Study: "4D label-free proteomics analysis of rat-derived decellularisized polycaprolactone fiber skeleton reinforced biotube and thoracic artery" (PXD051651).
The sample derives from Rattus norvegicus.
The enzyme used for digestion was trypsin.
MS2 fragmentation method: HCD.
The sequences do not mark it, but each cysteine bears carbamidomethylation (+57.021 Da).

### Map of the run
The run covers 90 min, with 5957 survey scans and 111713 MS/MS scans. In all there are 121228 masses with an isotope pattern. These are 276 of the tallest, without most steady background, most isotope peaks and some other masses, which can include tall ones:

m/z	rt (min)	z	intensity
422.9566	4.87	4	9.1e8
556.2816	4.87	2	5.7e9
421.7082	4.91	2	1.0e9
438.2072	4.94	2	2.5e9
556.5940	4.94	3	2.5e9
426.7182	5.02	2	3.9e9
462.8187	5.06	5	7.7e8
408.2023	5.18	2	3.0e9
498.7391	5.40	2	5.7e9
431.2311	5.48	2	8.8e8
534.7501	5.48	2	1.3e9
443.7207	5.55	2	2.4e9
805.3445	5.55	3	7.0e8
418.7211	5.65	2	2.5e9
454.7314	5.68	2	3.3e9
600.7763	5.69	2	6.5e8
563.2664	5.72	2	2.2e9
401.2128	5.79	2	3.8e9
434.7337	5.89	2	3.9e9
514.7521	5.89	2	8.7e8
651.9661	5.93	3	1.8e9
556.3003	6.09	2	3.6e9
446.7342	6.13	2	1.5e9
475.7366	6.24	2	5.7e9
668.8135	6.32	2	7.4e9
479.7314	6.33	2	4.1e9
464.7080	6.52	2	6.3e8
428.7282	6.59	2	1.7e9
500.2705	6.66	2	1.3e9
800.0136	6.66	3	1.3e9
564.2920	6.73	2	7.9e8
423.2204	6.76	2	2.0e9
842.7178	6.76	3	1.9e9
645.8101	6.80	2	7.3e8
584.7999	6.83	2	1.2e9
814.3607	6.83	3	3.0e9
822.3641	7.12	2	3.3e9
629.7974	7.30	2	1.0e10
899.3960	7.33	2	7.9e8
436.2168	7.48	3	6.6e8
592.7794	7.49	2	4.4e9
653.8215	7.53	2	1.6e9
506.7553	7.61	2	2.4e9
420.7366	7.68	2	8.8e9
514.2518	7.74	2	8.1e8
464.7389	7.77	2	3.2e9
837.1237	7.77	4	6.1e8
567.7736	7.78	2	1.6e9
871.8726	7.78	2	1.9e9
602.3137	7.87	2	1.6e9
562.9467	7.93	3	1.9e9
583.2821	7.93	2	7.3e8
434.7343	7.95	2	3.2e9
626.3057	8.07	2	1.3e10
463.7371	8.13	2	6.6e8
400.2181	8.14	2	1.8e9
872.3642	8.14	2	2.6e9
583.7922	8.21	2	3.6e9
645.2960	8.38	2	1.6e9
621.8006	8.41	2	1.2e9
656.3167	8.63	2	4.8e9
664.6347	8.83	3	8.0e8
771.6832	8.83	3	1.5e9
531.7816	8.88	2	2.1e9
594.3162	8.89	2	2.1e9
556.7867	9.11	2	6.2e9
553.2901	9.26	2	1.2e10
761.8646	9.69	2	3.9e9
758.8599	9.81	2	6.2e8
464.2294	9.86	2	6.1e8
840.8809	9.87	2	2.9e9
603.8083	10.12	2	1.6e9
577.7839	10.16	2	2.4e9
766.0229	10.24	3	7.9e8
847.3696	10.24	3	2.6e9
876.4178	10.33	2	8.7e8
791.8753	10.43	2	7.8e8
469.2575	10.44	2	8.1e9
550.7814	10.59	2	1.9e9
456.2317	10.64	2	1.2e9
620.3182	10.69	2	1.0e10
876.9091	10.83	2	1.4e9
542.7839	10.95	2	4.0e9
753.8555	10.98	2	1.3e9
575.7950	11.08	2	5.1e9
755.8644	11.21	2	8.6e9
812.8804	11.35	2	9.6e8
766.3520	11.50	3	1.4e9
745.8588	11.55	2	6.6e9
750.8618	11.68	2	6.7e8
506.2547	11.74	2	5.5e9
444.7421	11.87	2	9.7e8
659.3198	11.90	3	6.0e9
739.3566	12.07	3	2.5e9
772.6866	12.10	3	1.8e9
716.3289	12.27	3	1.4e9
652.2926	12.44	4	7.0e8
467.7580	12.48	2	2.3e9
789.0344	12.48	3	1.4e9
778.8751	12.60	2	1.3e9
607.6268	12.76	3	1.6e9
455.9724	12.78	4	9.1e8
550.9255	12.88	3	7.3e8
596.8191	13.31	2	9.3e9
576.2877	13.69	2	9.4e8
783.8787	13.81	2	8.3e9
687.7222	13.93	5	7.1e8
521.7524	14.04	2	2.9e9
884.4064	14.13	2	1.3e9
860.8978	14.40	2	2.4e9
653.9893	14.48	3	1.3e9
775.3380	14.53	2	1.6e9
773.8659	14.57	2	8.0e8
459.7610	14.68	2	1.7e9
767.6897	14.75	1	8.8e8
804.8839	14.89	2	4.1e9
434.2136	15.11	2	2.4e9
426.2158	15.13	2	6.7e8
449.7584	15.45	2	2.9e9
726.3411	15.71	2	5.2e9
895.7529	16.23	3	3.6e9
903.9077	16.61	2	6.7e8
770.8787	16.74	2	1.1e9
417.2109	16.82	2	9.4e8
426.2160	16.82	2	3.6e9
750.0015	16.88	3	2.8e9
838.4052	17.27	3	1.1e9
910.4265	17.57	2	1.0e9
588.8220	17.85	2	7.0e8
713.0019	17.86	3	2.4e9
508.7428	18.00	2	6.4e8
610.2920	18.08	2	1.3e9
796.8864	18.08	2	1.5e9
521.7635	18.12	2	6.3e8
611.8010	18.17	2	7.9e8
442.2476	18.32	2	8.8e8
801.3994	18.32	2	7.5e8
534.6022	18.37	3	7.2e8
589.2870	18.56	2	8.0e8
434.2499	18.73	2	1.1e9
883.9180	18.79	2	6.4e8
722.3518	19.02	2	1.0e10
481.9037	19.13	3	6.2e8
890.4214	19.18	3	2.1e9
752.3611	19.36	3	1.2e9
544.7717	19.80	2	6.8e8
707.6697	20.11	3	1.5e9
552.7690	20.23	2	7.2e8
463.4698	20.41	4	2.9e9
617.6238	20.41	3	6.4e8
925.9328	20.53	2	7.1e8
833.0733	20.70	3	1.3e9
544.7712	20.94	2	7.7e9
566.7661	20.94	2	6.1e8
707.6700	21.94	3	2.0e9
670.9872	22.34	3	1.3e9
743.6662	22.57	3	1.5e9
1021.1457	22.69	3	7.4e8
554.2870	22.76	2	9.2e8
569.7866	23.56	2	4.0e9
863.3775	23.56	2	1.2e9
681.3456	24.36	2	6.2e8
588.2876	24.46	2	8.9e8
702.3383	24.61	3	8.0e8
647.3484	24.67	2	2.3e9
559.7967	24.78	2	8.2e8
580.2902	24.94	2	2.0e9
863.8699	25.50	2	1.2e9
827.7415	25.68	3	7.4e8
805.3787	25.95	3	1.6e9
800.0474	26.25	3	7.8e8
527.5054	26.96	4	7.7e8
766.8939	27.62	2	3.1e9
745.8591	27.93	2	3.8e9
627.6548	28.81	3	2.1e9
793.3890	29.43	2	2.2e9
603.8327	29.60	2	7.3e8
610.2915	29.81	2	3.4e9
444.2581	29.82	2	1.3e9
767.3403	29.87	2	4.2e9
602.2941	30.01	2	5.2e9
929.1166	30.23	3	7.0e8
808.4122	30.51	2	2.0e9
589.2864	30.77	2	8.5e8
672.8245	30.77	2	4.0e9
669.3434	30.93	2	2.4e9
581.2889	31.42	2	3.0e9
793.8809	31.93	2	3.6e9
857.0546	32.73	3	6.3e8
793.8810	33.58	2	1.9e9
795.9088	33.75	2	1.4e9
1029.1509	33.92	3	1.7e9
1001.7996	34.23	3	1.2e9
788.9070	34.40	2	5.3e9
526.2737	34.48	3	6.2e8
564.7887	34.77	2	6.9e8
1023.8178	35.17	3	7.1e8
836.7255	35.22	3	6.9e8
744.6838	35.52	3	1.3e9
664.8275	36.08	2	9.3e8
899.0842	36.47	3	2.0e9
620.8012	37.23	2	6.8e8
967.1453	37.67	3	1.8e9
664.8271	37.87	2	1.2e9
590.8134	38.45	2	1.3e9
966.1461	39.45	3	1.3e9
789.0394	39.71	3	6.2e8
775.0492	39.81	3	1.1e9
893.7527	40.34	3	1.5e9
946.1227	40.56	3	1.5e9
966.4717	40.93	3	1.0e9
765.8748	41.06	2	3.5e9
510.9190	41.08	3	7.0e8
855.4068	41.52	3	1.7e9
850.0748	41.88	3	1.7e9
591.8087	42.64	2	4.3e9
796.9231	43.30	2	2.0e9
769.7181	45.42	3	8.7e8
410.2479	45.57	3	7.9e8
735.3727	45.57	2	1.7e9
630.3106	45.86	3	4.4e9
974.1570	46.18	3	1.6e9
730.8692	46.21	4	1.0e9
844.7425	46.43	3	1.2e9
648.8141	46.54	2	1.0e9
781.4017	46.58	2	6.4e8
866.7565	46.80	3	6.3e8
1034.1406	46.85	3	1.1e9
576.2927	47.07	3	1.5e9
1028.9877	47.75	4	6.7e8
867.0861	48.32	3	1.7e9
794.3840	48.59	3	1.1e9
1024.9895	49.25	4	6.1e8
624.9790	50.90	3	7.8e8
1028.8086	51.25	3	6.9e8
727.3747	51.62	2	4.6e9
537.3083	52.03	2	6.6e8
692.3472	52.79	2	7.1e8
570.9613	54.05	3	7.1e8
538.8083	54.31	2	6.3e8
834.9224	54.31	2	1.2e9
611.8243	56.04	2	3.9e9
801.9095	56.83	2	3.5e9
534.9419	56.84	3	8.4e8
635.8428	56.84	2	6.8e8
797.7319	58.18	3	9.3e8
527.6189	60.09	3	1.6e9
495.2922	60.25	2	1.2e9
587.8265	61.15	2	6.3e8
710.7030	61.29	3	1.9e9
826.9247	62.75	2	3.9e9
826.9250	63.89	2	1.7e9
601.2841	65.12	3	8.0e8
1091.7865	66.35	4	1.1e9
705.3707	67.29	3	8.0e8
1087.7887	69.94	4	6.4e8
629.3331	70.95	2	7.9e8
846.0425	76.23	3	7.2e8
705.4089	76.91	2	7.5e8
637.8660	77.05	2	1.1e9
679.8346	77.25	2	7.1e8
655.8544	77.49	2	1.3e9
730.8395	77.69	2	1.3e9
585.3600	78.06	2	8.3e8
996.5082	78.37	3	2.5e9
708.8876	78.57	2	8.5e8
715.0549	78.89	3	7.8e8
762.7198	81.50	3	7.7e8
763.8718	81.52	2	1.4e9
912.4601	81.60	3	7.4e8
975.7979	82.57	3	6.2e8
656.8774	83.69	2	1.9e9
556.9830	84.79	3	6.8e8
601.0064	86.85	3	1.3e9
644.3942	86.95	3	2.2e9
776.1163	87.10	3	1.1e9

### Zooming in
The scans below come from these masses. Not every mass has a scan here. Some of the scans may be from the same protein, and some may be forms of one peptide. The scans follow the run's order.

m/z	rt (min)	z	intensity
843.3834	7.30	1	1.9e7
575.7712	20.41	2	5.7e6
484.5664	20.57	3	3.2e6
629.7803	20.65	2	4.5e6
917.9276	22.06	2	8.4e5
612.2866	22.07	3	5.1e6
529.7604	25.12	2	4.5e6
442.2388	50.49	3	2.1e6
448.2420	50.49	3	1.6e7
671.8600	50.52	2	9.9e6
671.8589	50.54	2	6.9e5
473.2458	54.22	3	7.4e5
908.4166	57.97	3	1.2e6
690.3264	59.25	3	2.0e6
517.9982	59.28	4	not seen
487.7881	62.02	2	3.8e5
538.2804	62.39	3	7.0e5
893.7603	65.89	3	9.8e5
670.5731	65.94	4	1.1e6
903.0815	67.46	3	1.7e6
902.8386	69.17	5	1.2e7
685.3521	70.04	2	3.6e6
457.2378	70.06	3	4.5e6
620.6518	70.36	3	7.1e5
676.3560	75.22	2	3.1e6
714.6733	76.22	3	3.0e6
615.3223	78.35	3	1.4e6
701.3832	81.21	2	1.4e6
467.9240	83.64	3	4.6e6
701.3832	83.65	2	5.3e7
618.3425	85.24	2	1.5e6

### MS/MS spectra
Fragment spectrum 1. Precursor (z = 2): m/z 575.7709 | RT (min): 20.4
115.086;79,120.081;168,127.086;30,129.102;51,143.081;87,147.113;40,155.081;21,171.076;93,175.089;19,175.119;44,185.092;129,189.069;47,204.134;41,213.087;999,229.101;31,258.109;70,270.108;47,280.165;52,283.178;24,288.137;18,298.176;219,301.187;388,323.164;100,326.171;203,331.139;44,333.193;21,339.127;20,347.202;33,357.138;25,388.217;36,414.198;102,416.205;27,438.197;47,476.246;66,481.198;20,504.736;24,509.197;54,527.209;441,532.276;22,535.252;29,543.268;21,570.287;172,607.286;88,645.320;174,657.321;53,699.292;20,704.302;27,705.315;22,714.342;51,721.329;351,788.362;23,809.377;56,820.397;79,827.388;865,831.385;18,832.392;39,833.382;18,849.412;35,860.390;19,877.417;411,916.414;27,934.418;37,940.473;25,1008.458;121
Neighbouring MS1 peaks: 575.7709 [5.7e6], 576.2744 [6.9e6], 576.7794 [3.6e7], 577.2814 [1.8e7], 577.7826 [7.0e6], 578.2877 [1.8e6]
Best hit: AAMGVNMETAR
Match probability: 99%
Also possible: none found
Interpreted peaks: a2 at 115.086, b2 at 143.081, y1 at 175.119, internal-MGV at 288.137, y3 at 347.202, y4 at 476.246, y9++ at 504.736, y5 at 607.286, y6-NH3 at 704.302, y6 at 721.329, y7 at 820.397, y8-NH3 at 860.390, y8 at 877.417, y9 at 1008.458

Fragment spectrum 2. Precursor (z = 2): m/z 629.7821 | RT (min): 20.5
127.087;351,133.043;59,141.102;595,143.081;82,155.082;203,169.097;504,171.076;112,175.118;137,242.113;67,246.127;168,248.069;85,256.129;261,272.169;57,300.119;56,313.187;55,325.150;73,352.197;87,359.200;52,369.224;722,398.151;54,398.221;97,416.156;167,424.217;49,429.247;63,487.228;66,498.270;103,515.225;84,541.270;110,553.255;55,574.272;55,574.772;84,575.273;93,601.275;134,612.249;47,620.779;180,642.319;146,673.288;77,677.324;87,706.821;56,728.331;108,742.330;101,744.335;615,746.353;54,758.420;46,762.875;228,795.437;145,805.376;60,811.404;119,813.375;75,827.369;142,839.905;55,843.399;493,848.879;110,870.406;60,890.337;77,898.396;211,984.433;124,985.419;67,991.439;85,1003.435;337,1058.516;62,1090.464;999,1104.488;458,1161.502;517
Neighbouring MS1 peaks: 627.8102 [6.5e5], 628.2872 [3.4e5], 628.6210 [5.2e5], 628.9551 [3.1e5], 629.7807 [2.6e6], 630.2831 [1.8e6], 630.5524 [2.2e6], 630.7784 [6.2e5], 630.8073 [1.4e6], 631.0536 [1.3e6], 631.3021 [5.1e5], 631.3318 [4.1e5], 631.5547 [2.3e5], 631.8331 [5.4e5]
Best hit: PASCVDMEPPR
Match probability: 99%
Also possible: none found
Interpreted peaks: imm C(cam) at 133.043, a2 at 141.102, b2 at 169.097, y1 at 175.118, internal-SC at 248.069, b3 at 256.129, y2 at 272.169, y3-NH3 at 352.197, y3 at 369.224, b4-H2O at 398.151, b4 at 416.156, y4 at 498.270, b5 at 515.225, b6-H2O at 612.249, parent-H2O++ at 620.779, y6 at 744.335, y7 at 843.399, b8 at 890.337, y8-H2O at 985.419, y8 at 1003.435, y9 at 1090.464, y10 at 1161.502

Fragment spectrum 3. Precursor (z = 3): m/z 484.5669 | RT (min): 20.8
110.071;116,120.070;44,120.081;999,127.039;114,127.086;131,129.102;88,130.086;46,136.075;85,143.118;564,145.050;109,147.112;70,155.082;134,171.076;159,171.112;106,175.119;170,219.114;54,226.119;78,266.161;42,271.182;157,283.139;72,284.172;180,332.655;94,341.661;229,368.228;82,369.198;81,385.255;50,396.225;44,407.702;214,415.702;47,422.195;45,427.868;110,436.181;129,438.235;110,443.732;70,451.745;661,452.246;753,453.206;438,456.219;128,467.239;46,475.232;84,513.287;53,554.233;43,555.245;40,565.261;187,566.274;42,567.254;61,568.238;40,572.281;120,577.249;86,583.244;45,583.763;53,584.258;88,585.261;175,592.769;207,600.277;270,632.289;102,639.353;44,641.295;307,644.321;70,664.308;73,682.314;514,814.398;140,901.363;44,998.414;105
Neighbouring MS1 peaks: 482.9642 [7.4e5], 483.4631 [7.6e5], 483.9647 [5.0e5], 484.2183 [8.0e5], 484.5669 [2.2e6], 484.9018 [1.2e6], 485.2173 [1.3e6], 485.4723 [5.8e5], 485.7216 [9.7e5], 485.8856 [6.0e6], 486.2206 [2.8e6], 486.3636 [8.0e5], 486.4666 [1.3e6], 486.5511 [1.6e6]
Best hit: GLPPGSNFPEGDHK
Match probability: 99%
Also possible: none found
Interpreted peaks: imm H at 110.071, imm F at 120.081, internal-PG-CO at 127.086, y1-H2O at 129.102, y1-NH3 at 130.086, a2 at 143.118, y1 at 147.112, internal-PG at 155.082, b2 at 171.112, y2-H2O at 266.161, y2 at 284.172, y6-H2O++ at 332.655, y6++ at 341.661, y12+++ at 427.868, internal-PPGSN at 453.206, y4 at 456.219, y5-H2O at 567.254, y5-NH3 at 568.238, y11-H2O++ at 583.763, y11-NH3++ at 584.258, y5 at 585.261, y11++ at 592.769, internal-PPGSNF at 600.277, y12-H2O++ at 632.289, y12++ at 641.295, y6-H2O at 664.308, y6 at 682.314

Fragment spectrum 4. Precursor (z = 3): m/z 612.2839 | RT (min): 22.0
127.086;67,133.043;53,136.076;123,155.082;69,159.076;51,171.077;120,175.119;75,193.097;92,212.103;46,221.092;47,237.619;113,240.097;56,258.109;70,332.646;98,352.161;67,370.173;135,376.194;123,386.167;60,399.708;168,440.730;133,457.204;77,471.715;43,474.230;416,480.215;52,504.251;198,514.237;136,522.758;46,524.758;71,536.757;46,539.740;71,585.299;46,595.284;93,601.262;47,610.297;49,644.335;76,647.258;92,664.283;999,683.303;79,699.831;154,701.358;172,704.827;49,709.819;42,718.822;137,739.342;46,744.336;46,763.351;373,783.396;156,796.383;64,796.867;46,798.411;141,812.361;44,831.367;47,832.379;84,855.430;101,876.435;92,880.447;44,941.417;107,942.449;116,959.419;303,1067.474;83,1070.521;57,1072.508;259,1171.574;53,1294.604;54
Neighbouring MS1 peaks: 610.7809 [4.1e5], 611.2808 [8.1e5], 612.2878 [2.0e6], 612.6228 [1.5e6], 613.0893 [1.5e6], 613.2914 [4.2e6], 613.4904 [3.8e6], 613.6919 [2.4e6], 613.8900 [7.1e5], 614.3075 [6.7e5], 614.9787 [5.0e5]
Best hit: GYELHGSSQLVCQSNR
Match probability: 90%
Also possible: none found
Interpreted peaks: imm C(cam) at 133.043, imm Y at 136.076, y1 at 175.119, a2 at 193.097, b2 at 221.092, y5++ at 332.646, y3 at 376.194, b9++ at 480.215, y4 at 504.251, b10++ at 536.757, y5-NH3 at 647.258, y5 at 664.283, b7 at 744.336, y6 at 763.351, b8 at 831.367, y7 at 876.435, b9-H2O at 941.417, b9 at 959.419, b10 at 1072.508, b11 at 1171.574

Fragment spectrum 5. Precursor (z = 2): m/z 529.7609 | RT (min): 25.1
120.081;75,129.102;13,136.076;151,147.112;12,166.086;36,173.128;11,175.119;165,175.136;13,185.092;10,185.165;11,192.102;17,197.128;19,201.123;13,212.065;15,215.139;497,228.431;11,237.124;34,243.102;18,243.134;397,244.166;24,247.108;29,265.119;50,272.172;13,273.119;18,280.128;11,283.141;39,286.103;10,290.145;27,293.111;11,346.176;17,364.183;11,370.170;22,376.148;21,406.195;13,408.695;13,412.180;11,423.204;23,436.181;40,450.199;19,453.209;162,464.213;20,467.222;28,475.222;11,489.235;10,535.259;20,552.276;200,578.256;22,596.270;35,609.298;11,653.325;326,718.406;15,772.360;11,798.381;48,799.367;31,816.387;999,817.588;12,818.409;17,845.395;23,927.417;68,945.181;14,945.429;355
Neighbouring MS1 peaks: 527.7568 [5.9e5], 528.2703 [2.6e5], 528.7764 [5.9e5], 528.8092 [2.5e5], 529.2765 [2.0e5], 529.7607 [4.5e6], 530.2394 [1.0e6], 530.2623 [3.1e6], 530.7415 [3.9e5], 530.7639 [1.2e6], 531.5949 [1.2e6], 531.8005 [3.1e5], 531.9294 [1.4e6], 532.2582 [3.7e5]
Best hit: IEYTVYDR
Match probability: 99%
Also possible: none found
Interpreted peaks: imm Y at 136.076, internal-TV-CO at 173.128, y1 at 175.119, internal-TV at 201.123, a2 at 215.139, internal-YT-CO at 237.124, b2 at 243.134, internal-YT-H2O at 247.108, internal-YT at 265.119, y2-NH3 at 273.119, y2 at 290.145, internal-EY at 293.111, internal-YTV-H2O at 346.176, internal-YTV at 364.183, b3 at 406.195, y6++ at 408.695, y3-NH3 at 436.181, y3 at 453.209, y7-H2O++ at 464.213, b4-H2O at 489.235, y4 at 552.276, y5 at 653.325, y6-H2O at 798.381, y6-NH3 at 799.367, y6 at 816.387, y7-H2O at 927.417, y7 at 945.429

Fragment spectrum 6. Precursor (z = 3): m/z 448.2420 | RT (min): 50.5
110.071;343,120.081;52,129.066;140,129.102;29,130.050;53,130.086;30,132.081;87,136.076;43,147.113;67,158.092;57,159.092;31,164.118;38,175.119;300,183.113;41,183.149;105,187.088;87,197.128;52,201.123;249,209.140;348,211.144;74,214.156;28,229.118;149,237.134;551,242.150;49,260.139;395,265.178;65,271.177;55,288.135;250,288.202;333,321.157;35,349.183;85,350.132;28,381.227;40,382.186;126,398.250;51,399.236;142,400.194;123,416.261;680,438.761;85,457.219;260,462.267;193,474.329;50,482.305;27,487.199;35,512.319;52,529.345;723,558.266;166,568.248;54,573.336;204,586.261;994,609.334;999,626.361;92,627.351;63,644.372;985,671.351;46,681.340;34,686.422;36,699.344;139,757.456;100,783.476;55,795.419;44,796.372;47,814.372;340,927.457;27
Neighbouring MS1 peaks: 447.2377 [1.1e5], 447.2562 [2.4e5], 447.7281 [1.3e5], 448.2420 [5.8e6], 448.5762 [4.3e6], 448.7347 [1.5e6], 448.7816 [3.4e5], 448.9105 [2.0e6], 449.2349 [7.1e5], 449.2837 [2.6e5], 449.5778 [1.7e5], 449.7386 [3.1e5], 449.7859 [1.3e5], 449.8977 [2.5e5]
Best hit: HVYGELDLQIR
Match probability: 99%
Also possible: none found
Interpreted peaks: imm H at 110.071, imm Y at 136.076, y1-NH3 at 158.092, y1 at 175.119, internal-LD-CO at 201.123, a2 at 209.140, internal-LQ-CO at 214.156, internal-LD at 229.118, b2 at 237.134, internal-LQ at 242.150, y4++ at 265.178, y2-NH3 at 271.177, y2 at 288.202, internal-YGE at 350.132, b3-H2O at 382.186, y3-H2O at 398.250, y3-NH3 at 399.236, b3 at 400.194, y3 at 416.261, b4 at 457.219, y4-NH3 at 512.319, y4 at 529.345, a5 at 558.266, b5-H2O at 568.248, b5 at 586.261, y5-H2O at 626.361, y5-NH3 at 627.351, y5 at 644.372, a6 at 671.351, b6-H2O at 681.340, b6 at 699.344, y6 at 757.456, b7 at 814.372, b8 at 927.457

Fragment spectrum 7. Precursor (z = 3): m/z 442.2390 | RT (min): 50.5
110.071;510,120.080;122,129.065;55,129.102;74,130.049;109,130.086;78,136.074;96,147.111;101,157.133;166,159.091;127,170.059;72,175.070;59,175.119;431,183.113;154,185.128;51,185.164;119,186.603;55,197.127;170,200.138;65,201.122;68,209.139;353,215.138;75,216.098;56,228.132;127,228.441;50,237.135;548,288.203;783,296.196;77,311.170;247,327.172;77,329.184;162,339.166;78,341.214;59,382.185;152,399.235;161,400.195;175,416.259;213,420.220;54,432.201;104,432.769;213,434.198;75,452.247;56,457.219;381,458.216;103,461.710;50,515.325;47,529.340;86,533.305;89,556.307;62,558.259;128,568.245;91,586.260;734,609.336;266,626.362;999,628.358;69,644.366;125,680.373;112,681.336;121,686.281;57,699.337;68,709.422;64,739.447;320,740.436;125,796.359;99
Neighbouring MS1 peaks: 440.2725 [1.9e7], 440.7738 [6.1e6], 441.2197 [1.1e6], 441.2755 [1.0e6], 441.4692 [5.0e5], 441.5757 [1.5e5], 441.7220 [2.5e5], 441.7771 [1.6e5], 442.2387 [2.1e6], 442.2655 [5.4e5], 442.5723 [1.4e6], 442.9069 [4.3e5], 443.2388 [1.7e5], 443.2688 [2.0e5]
Relative to scan 6, the neutral mass is about 18.01 Da lighter. The peaks in common include scan 6's b3, b4, b5, b6, y1, y2, y3 and y4. Moved by the same mass: that scan's b7 to 796.359, y5 to 626.362, y6 to 739.447.
Best hit: HVYGELD(-18.01)LQIR
Match probability: 90%
Also possible: none found
Interpreted peaks: imm H at 110.071, imm Y at 136.074, y1 at 175.119, a2 at 209.139, b2 at 237.135, y2 at 288.203, internal-D(-18.01)LQ at 339.166, b3-H2O at 382.185, y3-NH3 at 399.235, b3 at 400.195, y3 at 416.259, internal-LD(-18.01)LQ at 452.247, b4 at 457.219, y4 at 529.340, b5-H2O at 568.245, b5 at 586.260, y5-NH3 at 609.336, y5 at 626.362, b6-H2O at 681.336, b6 at 699.337, y6 at 739.447, b7 at 796.359

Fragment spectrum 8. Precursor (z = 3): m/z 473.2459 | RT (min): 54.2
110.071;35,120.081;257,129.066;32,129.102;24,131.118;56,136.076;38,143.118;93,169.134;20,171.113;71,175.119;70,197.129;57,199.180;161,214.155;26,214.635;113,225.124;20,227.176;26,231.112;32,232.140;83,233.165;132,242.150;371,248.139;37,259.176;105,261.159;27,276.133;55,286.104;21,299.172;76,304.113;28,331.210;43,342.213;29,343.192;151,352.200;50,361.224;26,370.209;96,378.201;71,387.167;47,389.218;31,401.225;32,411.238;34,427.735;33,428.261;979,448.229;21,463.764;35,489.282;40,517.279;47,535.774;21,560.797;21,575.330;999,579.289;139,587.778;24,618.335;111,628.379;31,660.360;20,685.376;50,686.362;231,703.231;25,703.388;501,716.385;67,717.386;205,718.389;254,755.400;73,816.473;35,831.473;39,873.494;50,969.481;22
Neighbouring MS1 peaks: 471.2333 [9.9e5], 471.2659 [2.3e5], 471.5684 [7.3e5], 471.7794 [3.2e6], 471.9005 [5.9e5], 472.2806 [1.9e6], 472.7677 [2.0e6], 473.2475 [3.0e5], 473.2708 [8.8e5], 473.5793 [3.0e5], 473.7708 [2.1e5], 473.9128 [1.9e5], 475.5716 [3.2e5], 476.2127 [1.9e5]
Best hit: FISTDVHGIWSR
Match probability: 90%
Also possible: none found
Interpreted peaks: imm H at 110.071, imm F at 120.081, y1 at 175.119, a2 at 233.165, b2 at 261.159, y6++ at 378.201, y7++ at 427.735, y3 at 448.229, y9++ at 535.774, y10++ at 579.289, y5 at 618.335, y6 at 755.400, y8 at 969.481

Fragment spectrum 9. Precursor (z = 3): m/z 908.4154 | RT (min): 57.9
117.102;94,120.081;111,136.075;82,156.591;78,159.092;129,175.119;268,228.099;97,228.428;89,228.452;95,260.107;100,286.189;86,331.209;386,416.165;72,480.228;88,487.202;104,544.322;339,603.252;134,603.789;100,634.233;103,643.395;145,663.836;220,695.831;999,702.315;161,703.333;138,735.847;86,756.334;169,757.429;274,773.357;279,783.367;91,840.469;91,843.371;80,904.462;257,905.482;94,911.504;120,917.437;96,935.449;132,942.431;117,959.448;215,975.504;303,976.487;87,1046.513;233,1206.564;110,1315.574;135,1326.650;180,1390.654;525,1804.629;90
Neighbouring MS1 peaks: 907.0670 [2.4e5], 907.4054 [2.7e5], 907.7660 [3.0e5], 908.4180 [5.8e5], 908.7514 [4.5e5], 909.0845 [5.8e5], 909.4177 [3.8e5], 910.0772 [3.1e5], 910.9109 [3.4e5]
Best hit: VCQSNLAWSGTEPSCAAM(+15.99)NVNVGVR
Match probability: 99%
Also possible: none found
Interpreted peaks: imm W at 159.092, y1 at 175.119, b2 at 260.107, y3 at 331.209, y5 at 544.322, y11++ at 603.789, internal-PSCAAM(+15.99) at 634.233, y6 at 643.395, y13-CH4SO++ at 663.836, y13++ at 695.831, b6 at 702.315, b7-NH3 at 756.334, y7 at 757.429, b7 at 773.357, y8-CH4SO at 840.469, y8 at 904.462, y9-CH4SO at 911.504, b8-NH3 at 942.431, b8 at 959.448, y9 at 975.504, y11 at 1206.564, b12-H2O at 1315.574, y13-CH4SO at 1326.650, y13 at 1390.654

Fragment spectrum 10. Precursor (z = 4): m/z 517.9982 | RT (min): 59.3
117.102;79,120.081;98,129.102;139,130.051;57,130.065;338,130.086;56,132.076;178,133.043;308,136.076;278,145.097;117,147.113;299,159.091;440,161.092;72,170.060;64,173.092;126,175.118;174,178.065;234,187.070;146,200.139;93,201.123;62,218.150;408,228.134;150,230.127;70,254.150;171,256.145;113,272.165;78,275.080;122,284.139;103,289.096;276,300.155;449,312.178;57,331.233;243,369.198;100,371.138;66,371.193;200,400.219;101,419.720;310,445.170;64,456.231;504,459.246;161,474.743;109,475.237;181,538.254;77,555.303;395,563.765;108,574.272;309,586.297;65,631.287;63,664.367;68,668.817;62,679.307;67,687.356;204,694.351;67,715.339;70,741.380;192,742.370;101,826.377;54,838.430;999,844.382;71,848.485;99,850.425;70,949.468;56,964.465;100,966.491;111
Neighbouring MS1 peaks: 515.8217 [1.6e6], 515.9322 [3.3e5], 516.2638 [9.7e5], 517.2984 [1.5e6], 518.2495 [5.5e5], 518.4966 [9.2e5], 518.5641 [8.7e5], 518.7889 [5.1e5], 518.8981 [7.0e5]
Best hit: ATVQWEEVCQPWVSGHR
Match probability: 99%
Also possible: none found
Interpreted peaks: imm C(cam) at 133.043, a2 at 145.097, imm W at 159.091, b2 at 173.092, y1 at 175.118, internal-VQ-CO at 200.139, internal-TV at 201.123, internal-VQ at 228.134, b3-H2O at 254.150, internal-PW-CO at 256.145, b3 at 272.165, internal-PW at 284.139, internal-CQ at 289.096, y2 at 312.178, y3 at 369.198, y6++ at 371.193, b4 at 400.219, y7++ at 419.720, internal-WEE at 445.170, y4 at 456.231, y8-H2O++ at 474.743, y8-NH3++ at 475.237, y5 at 555.303, y9++ at 563.765, b5 at 586.297, y11-H2O++ at 668.817, b6 at 715.339, y6 at 741.380, b7-H2O at 826.377, y7 at 838.430, b7 at 844.382, y8-NH3 at 949.468, y8 at 966.491

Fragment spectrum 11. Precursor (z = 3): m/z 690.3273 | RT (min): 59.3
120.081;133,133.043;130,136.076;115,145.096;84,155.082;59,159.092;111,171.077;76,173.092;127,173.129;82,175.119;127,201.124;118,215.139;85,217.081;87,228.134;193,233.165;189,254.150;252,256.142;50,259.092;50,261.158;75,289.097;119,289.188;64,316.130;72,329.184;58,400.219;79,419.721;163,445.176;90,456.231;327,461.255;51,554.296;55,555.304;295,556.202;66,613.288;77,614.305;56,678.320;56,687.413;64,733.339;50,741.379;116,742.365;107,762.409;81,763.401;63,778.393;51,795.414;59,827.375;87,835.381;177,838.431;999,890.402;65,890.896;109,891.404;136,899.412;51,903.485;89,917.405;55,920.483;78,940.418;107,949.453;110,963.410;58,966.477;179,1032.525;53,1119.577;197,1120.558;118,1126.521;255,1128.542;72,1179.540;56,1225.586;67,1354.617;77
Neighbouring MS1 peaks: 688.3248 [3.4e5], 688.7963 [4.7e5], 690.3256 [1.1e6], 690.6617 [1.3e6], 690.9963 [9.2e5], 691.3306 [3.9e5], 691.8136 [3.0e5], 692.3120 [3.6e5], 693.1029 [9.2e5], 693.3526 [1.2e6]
Same neutral mass as scan 10, in a different charge state and at about the same time. Recurring here: scan 10's b4, y1, y4, y5, y6, y7, y7++ and y8.
Best hit: ATVQWEEVCQPWVSGHR
Match probability: 99%
Also possible: none found
Interpreted peaks: imm C(cam) at 133.043, a2 at 145.096, b2-H2O at 155.082, imm W at 159.092, b2 at 173.092, internal-TV-CO at 173.129, y1 at 175.119, internal-TV at 201.124, internal-VQ at 228.134, b3-H2O at 254.150, internal-EE at 259.092, internal-CQ at 289.097, internal-WE at 316.130, internal-TVQ at 329.184, b4 at 400.219, y7++ at 419.721, y4 at 456.231, y5 at 555.304, y12-H2O++ at 733.339, y6 at 741.379, y13++ at 835.381, y7 at 838.431, y14-H2O++ at 890.402, y14-NH3++ at 890.896, y14-NH3++ isotope at 891.404, y14++ at 899.412, y15-NH3++ at 940.418, y8-NH3 at 949.453, y8 at 966.477, y9 at 1126.521, y10 at 1225.586, y11 at 1354.617

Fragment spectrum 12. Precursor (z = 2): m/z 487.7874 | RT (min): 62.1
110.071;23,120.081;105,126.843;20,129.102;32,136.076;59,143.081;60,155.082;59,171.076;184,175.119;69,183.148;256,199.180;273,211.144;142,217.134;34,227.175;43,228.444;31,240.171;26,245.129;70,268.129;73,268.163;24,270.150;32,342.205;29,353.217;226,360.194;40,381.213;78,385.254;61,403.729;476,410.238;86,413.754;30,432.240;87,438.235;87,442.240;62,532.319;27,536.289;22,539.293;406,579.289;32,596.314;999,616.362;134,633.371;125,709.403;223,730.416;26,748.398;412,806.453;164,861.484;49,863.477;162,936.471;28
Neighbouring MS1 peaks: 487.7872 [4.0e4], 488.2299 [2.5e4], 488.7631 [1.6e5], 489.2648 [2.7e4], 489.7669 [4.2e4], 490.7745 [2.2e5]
Best hit: LIDTFPLR
Match probability: 99%
Also possible: none found
Interpreted peaks: imm F at 120.081, y1 at 175.119, a2 at 199.180, b2 at 227.175, b3 at 342.205, y3 at 385.254, y4 at 532.319, y5 at 633.371, y6 at 748.398, y7 at 861.484

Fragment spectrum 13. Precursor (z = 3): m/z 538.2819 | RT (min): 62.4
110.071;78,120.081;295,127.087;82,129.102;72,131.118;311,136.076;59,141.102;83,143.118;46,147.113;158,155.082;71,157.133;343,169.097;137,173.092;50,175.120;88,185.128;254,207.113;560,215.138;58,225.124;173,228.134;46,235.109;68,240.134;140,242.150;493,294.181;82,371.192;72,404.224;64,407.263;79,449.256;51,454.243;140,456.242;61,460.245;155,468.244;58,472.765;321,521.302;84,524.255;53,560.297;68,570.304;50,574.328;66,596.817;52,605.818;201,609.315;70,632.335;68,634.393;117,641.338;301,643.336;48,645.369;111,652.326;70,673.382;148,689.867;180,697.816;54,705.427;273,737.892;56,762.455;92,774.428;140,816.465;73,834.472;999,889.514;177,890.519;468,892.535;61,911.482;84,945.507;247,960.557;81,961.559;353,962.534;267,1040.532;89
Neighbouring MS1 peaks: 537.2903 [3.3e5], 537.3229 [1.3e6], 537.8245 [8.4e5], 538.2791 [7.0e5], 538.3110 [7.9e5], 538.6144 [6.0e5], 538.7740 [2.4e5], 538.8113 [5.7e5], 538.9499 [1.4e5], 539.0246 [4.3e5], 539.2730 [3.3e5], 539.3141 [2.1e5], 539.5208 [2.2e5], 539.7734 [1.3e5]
Best hit: SFPAAVEHTIQWAR
Match probability: 90%
Also possible: none found
Interpreted peaks: imm H at 110.071, imm F at 120.081, y1 at 175.120, a2 at 207.113, b2 at 235.109, internal-PAA at 240.134, y7++ at 456.242, y12+++ at 460.245, internal-PAAVE at 468.244, y4 at 560.297, y9++ at 570.304, y10-H2O++ at 596.817, y10++ at 605.818, y11-H2O++ at 632.335, y11++ at 641.338, y5 at 673.382, y12++ at 689.867, y6 at 774.428, y7 at 911.482, y8 at 1040.532
Probably co-isolated: LQEALNLFK, charge 2, m/z 538.31; its peaks: y1 at 147.113, b2 at 242.150, y2 at 294.181, b3 at 371.192, y5 at 634.393, y7 at 834.472, y8 at 962.534

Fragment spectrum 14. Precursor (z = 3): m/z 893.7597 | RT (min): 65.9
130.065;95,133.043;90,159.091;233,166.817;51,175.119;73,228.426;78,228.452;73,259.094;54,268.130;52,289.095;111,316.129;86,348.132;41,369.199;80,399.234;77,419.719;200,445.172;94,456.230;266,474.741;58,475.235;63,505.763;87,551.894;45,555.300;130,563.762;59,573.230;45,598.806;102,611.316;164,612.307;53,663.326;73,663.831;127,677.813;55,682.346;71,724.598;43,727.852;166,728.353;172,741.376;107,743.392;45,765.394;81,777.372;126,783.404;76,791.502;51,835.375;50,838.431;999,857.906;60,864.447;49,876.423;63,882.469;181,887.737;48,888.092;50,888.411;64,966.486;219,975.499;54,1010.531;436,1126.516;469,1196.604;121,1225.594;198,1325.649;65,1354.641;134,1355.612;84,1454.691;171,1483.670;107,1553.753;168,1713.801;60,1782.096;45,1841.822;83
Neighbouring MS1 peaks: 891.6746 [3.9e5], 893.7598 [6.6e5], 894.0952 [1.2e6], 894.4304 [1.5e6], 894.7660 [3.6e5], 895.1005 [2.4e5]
Against scan 10, this peptide measures about 610.29 Da heavier. The peaks in common include scan 10's y3, y4, y5, y6, y7, y7++, y8 and y9++. Moved by the same mass: scan 10's b2 to 783.404 (b7 here), b3 to 882.469 (b8 here), b4 to 1010.531 (b9 here), b5 to 1196.604 (b10 here), b6 to 1325.649 (b11 here).
Best hit: EIRPN(+0.98)ATVQWEEVCQPWVSGHR
Match probability: 98%
Also possible: none found
Interpreted peaks: imm C(cam) at 133.043, imm W at 159.091, y1 at 175.119, internal-EE at 259.094, internal-CQ at 289.095, internal-WE at 316.129, y3 at 369.199, b3 at 399.234, y7++ at 419.719, internal-WEE at 445.172, y4 at 456.230, y8-H2O++ at 474.741, y8-NH3++ at 475.235, b9++ at 505.763, y5 at 555.300, y9++ at 563.762, internal-QWEE at 573.230, b10++ at 598.806, b5 at 611.316, b11++ at 663.326, y11++ at 677.813, b6 at 682.346, b12++ at 727.852, b12++ isotope at 728.353, y6 at 741.376, b7-H2O at 765.394, b13++ at 777.372, b7 at 783.404, y13++ at 835.375, y7 at 838.431, b8-H2O at 864.447, b8 at 882.469, parent-NH3+++ at 888.092, y8 at 966.486, b9 at 1010.531, y9 at 1126.516, b10 at 1196.604, y10 at 1225.594, b11 at 1325.649, y11 at 1354.641, b12 at 1454.691, y12 at 1483.670, b13 at 1553.753, b14 at 1713.801, b15 at 1841.822

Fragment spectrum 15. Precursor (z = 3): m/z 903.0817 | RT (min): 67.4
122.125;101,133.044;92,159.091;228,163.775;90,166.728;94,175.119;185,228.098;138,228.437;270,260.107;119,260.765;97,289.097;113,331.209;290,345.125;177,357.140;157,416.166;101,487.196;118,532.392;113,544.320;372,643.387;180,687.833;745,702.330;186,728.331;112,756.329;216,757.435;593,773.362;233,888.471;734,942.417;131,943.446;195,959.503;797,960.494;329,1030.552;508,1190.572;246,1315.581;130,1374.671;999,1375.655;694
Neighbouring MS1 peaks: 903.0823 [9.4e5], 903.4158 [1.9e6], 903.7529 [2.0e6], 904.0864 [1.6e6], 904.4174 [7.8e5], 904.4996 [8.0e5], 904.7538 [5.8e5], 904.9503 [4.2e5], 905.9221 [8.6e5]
Relative to scan 9, the neutral mass is about 16.00 Da lighter. The peaks in common include scan 9's b2, b6, b7, y1, y3, y5, y6 and y7. Moved by the same mass, divided by the ion's charge: scan 9's y8 to 888.471, y9 to 959.503, y11 to 1190.572, y13 to 1374.671, y13++ to 687.833.
Best hit: VCQSNLAWSGTEPSCAAMNVNVGVR
Match probability: 99%
Also possible: none found
Interpreted peaks: imm C(cam) at 133.044, imm W at 159.091, y1 at 175.119, b2 at 260.107, internal-CQ at 289.097, y3 at 331.209, internal-PSC at 345.125, internal-PSCAA at 487.196, y5 at 544.320, y6 at 643.387, y13++ at 687.833, b6 at 702.330, b7-NH3 at 756.329, y7 at 757.435, b7 at 773.362, y8 at 888.471, b8-NH3 at 942.417, y9 at 959.503, y10 at 1030.552, y11 at 1190.572, b12-H2O at 1315.581, y13 at 1374.671

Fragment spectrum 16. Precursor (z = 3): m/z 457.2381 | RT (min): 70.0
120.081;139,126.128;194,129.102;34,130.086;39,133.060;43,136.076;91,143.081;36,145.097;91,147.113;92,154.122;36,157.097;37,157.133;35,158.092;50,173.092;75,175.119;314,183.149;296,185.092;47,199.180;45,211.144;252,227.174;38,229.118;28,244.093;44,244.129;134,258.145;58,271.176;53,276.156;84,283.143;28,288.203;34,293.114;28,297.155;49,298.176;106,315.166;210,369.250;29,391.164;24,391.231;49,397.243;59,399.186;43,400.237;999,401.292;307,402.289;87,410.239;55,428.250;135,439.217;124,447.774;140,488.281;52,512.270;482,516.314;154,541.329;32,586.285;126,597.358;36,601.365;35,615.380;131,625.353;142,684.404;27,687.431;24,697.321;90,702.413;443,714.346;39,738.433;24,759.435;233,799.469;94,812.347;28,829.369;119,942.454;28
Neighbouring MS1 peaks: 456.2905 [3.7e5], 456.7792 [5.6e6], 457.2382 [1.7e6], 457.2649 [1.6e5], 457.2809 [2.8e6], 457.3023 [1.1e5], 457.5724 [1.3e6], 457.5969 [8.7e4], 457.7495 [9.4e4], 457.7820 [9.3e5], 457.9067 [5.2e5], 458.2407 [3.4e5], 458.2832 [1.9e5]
Best hit: TAAALLDQFYEK
Match probability: 99%
Also possible: none found
Interpreted peaks: imm F at 120.081, y1-H2O at 129.102, y1-NH3 at 130.086, imm Y at 136.076, a2 at 145.097, y1 at 147.113, b2 at 173.092, b3 at 244.129, y2-H2O at 258.145, y2 at 276.156, b4-H2O at 297.155, b4 at 315.166, internal-AALL at 369.250, internal-DQF at 391.164, b5-H2O at 410.239, b5 at 428.250, y3 at 439.217, b6 at 541.329, y4 at 586.285, y5-NH3 at 697.321, y5 at 714.346, y6-NH3 at 812.347, y6 at 829.369, y7 at 942.454

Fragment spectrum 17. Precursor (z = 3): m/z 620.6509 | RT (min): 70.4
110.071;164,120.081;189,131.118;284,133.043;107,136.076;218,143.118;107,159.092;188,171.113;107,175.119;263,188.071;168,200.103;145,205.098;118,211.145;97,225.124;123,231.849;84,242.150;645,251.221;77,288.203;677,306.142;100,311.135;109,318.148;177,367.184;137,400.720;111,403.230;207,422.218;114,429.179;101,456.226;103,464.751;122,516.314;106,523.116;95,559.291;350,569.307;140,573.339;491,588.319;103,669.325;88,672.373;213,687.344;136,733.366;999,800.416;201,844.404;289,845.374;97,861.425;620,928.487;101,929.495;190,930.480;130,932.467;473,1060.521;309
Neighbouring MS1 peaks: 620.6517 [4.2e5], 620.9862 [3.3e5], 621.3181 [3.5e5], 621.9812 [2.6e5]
Best hit: LQLGM(+15.99)LQQAQCGLDLR
Match probability: 99%
Also possible: none found
Interpreted peaks: imm C(cam) at 133.043, internal-LG-CO at 143.118, internal-LG at 171.113, y1 at 175.119, internal-QA at 200.103, b2-NH3 at 225.124, b2 at 242.150, y2 at 288.203, internal-LGM(+15.99) at 318.148, y6++ at 367.184, y3 at 403.230, y4 at 516.314, b5 at 559.291, y5 at 573.339, b6 at 672.373, y6 at 733.366, y7-NH3 at 844.404, y7 at 861.425, b8 at 928.487, parent++ at 930.480, y8 at 932.467, y9 at 1060.521

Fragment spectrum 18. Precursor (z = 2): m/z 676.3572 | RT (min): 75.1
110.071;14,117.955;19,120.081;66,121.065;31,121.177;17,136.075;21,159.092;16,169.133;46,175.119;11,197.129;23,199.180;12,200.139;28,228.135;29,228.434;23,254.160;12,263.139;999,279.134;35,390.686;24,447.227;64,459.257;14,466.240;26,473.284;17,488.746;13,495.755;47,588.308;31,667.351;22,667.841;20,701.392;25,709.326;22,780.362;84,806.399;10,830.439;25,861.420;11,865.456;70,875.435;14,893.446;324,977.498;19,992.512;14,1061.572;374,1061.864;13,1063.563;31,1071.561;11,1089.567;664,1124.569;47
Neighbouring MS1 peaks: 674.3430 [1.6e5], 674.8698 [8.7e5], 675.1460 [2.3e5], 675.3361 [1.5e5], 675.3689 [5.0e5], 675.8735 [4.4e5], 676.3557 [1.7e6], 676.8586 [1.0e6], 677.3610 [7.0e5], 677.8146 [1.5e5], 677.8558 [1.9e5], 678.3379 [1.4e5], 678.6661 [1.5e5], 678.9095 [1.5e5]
Best hit: RPPDNEALPVPF
Match probability: 90%
Also possible: none found
Interpreted peaks: imm F at 120.081, internal-PV-CO at 169.133, internal-PV at 197.129, b2 at 254.160, y2 at 263.139, b7++ at 390.686, b8++ at 447.227, y4 at 459.257, b4 at 466.240, b9++ at 495.755, parent-H2O++ at 667.351, parent-NH3++ at 667.841, b6 at 709.326, b7 at 780.362, a8 at 865.456, b8-H2O at 875.435, b8 at 893.446, a10 at 1061.572, b10-H2O at 1071.561, b10 at 1089.567

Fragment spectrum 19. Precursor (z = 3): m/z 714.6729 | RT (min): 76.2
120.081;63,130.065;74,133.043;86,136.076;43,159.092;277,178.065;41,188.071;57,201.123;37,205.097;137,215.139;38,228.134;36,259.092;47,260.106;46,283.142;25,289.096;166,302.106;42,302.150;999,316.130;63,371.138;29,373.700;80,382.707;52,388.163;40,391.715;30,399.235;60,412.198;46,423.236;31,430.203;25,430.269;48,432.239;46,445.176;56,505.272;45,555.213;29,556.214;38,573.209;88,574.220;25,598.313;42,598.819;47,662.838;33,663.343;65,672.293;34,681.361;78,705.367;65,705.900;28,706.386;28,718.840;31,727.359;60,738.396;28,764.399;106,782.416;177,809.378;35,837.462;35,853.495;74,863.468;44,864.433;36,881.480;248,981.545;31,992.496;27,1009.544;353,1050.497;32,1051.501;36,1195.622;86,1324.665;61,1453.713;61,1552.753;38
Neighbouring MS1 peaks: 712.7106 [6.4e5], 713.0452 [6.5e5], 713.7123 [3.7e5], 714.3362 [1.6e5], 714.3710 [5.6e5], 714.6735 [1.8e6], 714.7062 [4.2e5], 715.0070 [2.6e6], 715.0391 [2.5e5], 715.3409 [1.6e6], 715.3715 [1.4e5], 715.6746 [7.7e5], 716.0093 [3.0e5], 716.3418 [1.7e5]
Best hit: EIRPNATVQWEEVCQPW
Match probability: 99%
Also possible: none found
Interpreted peaks: imm C(cam) at 133.043, imm W at 159.092, internal-TV at 201.123, y1 at 205.097, a2 at 215.139, internal-VQ at 228.134, internal-EE at 259.092, internal-VC at 260.106, internal-PNA at 283.142, internal-CQ at 289.096, y2 at 302.150, internal-WE at 316.130, b7-H2O++ at 382.707, internal-VCQ at 388.163, b7++ at 391.715, b3 at 399.235, y3-H2O at 412.198, y3 at 430.203, b8-H2O++ at 432.239, b9++ at 505.272, y4-NH3 at 573.209, b10++ at 598.313, b10++ isotope at 598.819, b11++ at 662.838, y5-NH3 at 672.293, b6 at 681.361, b12-NH3++ at 718.840, b12++ at 727.359, b7-H2O at 764.399, b7 at 782.416, a8 at 853.495, b8-H2O at 863.468, b8 at 881.480, a9 at 981.545, b9 at 1009.544, b10 at 1195.622, b11 at 1324.665, b12 at 1453.713, b13 at 1552.753

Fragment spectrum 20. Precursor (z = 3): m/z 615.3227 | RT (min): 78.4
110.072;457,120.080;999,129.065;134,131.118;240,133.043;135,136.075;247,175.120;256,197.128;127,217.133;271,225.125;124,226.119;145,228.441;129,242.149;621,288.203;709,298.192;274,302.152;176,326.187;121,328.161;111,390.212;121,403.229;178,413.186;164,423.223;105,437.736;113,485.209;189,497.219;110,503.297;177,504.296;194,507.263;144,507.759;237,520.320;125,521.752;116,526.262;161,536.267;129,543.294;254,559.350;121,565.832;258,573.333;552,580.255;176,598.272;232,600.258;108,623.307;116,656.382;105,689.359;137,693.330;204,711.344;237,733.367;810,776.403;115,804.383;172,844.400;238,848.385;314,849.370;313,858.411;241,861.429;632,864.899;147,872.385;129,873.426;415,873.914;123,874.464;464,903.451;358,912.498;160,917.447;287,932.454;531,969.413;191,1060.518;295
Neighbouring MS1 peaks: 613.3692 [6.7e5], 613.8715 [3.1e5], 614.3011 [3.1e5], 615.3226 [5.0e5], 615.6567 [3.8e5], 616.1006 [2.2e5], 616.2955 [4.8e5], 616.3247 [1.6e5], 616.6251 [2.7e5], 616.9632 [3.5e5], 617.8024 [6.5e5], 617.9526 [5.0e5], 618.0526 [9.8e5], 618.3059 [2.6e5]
Compared with scan 17, the neutral mass is about 15.98 Da lighter. Shared peaks include that scan's y1, y2, y3, y5, y6, y7, y8 and y9. Shifted by that mass: that scan's b5 to 543.294, b6 to 656.382, b8 to 912.498.
Best hit: LQLGMLQQAQCGLDLR
Match probability: 99%
Also possible: none found
Interpreted peaks: imm C(cam) at 133.043, y1 at 175.120, b2-NH3 at 225.125, b2 at 242.149, y2 at 288.203, internal-LGM at 302.152, internal-QQA at 328.161, y3 at 403.229, y9-H2O++ at 521.752, b5-NH3 at 526.262, b5 at 543.294, y5 at 573.333, b6 at 656.382, y6 at 733.367, y7-NH3 at 844.400, y7 at 861.429, b8 at 912.498, y8 at 932.454, y9 at 1060.518

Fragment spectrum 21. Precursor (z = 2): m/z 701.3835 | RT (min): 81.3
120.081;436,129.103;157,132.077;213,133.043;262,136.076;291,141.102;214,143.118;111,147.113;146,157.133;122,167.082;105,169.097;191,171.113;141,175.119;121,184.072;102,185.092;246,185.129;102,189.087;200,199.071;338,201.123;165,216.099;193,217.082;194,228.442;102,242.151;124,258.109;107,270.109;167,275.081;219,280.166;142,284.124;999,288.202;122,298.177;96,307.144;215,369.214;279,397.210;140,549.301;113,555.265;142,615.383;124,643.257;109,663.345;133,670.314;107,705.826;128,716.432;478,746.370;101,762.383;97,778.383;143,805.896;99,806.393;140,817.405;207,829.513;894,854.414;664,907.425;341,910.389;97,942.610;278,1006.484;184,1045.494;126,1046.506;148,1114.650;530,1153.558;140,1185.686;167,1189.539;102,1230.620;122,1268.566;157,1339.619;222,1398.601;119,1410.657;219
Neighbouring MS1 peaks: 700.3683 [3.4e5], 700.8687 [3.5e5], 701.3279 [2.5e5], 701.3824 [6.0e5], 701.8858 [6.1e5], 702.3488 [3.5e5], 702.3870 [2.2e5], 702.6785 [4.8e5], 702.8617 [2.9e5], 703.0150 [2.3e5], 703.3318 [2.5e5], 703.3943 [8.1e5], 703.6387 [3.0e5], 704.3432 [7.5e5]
Best hit: DTADGILTDVILR
Match probability: 99%
Also possible: none found
Interpreted peaks: y1 at 175.119, a2 at 189.087, b2-H2O at 199.071, b2 at 217.082, b3-H2O at 270.109, y2 at 288.202, y5 at 615.383, y6 at 716.432, y7 at 829.513, y10 at 1114.650, y11 at 1185.686

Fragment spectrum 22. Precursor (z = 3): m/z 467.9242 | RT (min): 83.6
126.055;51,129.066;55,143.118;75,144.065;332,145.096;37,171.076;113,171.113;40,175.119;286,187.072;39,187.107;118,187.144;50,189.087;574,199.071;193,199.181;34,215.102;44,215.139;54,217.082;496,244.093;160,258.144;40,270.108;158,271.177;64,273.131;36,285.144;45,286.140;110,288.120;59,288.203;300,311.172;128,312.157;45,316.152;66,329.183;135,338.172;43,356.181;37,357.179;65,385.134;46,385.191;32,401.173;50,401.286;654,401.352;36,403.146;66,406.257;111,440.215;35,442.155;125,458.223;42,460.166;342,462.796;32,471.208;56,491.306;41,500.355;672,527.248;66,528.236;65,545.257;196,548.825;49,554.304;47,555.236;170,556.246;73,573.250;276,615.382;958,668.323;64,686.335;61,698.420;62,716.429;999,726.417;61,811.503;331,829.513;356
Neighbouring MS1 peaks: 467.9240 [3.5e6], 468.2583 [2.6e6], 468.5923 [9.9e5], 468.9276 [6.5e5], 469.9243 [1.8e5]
Same neutral mass as scan 21, in a different charge state, but 2 min later. Shared peaks include that scan's b2, y1, y2, y5, y6 and y7.
Best hit: DTADGILTDVILR
Match probability: 99%
Also possible: none found
Interpreted peaks: internal-GI-CO at 143.118, internal-GI at 171.113, y1 at 175.119, internal-AD at 187.072, internal-DV-CO at 187.107, internal-LT-CO at 187.144, a2 at 189.087, b2-H2O at 199.071, internal-DV at 215.102, internal-LT at 215.139, b2 at 217.082, internal-ADG at 244.093, b3-H2O at 270.108, y2-NH3 at 271.177, internal-DGI at 286.140, b3 at 288.120, y2 at 288.203, internal-TDV at 316.152, internal-ADGI at 357.179, b4-H2O at 385.134, y3 at 401.286, b4 at 403.146, y7-H2O++ at 406.257, b5-H2O at 442.155, b5 at 460.166, y8-H2O++ at 462.796, y9-H2O++ at 491.306, y4 at 500.355, a6 at 545.257, y10-H2O++ at 548.825, b6-H2O at 555.236, b6 at 573.250, y5 at 615.382, b7-H2O at 668.323, b7 at 686.335, y6-H2O at 698.420, y6 at 716.429, y7-H2O at 811.503, y7 at 829.513

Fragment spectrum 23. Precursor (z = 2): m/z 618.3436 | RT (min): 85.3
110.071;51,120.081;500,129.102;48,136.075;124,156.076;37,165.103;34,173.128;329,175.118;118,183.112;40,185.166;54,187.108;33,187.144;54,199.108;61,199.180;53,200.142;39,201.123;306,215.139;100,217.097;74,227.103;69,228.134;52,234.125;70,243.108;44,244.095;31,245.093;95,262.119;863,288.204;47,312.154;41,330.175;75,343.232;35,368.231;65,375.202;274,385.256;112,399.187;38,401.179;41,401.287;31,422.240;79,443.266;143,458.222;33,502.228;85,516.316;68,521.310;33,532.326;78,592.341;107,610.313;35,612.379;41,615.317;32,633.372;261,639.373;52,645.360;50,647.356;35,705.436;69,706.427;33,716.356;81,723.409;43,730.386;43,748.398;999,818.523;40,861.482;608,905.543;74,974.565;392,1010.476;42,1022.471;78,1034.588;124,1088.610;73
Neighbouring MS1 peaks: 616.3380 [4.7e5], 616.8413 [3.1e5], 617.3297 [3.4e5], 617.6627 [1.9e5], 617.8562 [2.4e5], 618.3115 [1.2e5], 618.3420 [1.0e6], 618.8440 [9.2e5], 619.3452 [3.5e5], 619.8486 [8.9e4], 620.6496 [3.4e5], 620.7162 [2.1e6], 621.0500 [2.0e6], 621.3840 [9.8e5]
Against scan 12, this peptide measures about 261.11 Da heavier. Recurring here: scan 12's y1, y3, y4, y5, y6 and y7.
Best hit: FNLIDTFPLR
Match probability: 99%
Also possible: none found
Interpreted peaks: imm F at 120.081, y1 at 175.118, internal-NL at 228.134, a2 at 234.125, b2-NH3 at 245.093, b2 at 262.119, y2 at 288.204, y3-NH3 at 368.231, b3 at 375.202, y3 at 385.256, y7-H2O++ at 422.240, y4 at 532.326, y5 at 633.372, y6-H2O at 730.386, y6 at 748.398, y7 at 861.482, y8 at 974.565, y9 at 1088.610

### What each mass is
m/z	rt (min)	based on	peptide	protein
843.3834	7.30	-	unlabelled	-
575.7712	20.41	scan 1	AAMGVNMETAR	Atp6v1b2
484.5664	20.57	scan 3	GLPPGSNFPEGDHK	Srpx
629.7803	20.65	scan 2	PASCVDMEPPR	Srpx
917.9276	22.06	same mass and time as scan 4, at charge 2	GYELHGSSQLVCQSNR	Srpx
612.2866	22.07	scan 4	GYELHGSSQLVCQSNR	Srpx
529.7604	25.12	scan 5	IEYTVYDR	Srpx
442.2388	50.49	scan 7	HVYGELD(-18.01)LQIR	F13a1
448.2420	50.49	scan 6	HVYGELDLQIR	F13a1
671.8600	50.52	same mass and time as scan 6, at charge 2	HVYGELDLQIR	F13a1
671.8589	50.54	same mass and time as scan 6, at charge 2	HVYGELDLQIR	F13a1
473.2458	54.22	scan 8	FISTDVHGIWSR	Uba6
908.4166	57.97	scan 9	VCQSNLAWSGTEPSCAAM(+15.99)NVNVGVR	Srpx
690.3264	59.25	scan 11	ATVQWEEVCQPWVSGHR	F13a1
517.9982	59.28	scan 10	ATVQWEEVCQPWVSGHR	F13a1
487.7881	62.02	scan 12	LIDTFPLR	Srpx
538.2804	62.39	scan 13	SFPAAVEHTIQWAR	Uba6
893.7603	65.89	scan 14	EIRPN(+0.98)ATVQWEEVCQPWVSGHR	F13a1
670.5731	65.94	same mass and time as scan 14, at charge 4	EIRPN(+0.98)ATVQWEEVCQPWVSGHR	F13a1
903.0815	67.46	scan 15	VCQSNLAWSGTEPSCAAMNVNVGVR	Srpx
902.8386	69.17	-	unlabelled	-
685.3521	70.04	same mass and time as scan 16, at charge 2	TAAALLDQFYEK	Srpx
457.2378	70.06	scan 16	TAAALLDQFYEK	Srpx
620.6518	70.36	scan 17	LQLGM(+15.99)LQQAQCGLDLR	Srpx
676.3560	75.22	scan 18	RPPDNEALPVPF	Pigt
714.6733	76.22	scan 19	EIRPNATVQWEEVCQPW	F13a1
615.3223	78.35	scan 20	LQLGMLQQAQCGLDLR	Srpx
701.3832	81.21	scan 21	DTADGILTDVILR	Srpx
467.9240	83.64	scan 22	DTADGILTDVILR	Srpx
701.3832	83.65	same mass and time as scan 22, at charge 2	DTADGILTDVILR	Srpx
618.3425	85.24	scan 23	FNLIDTFPLR	Srpx

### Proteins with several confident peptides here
- Scans 2, 3, 4, 5, 9, 12, 15, 16, 17, 20, 21, 22 and 23: 10 peptides of Sushi repeat-containing protein SRPX (Srpx, Q63769). These scans cover residues 92-107, 171-181, 210-244, 303-339, 357-372 and 439-448 of its 464 residues.
- Scans 6, 7, 10, 11, 14 and 19: 4 peptides of Coagulation factor XIII A chain (F13a1, O08619). These scans cover residues 683-704 and 717-727 of its 732 residues.
- Scans 8 and 13: 2 peptides of Ubiquitin-like modifier activating enzyme 6 (Uba6, A0ABK0LTY5). These scans cover residues 447-458 and 893-906 of its 1317 residues.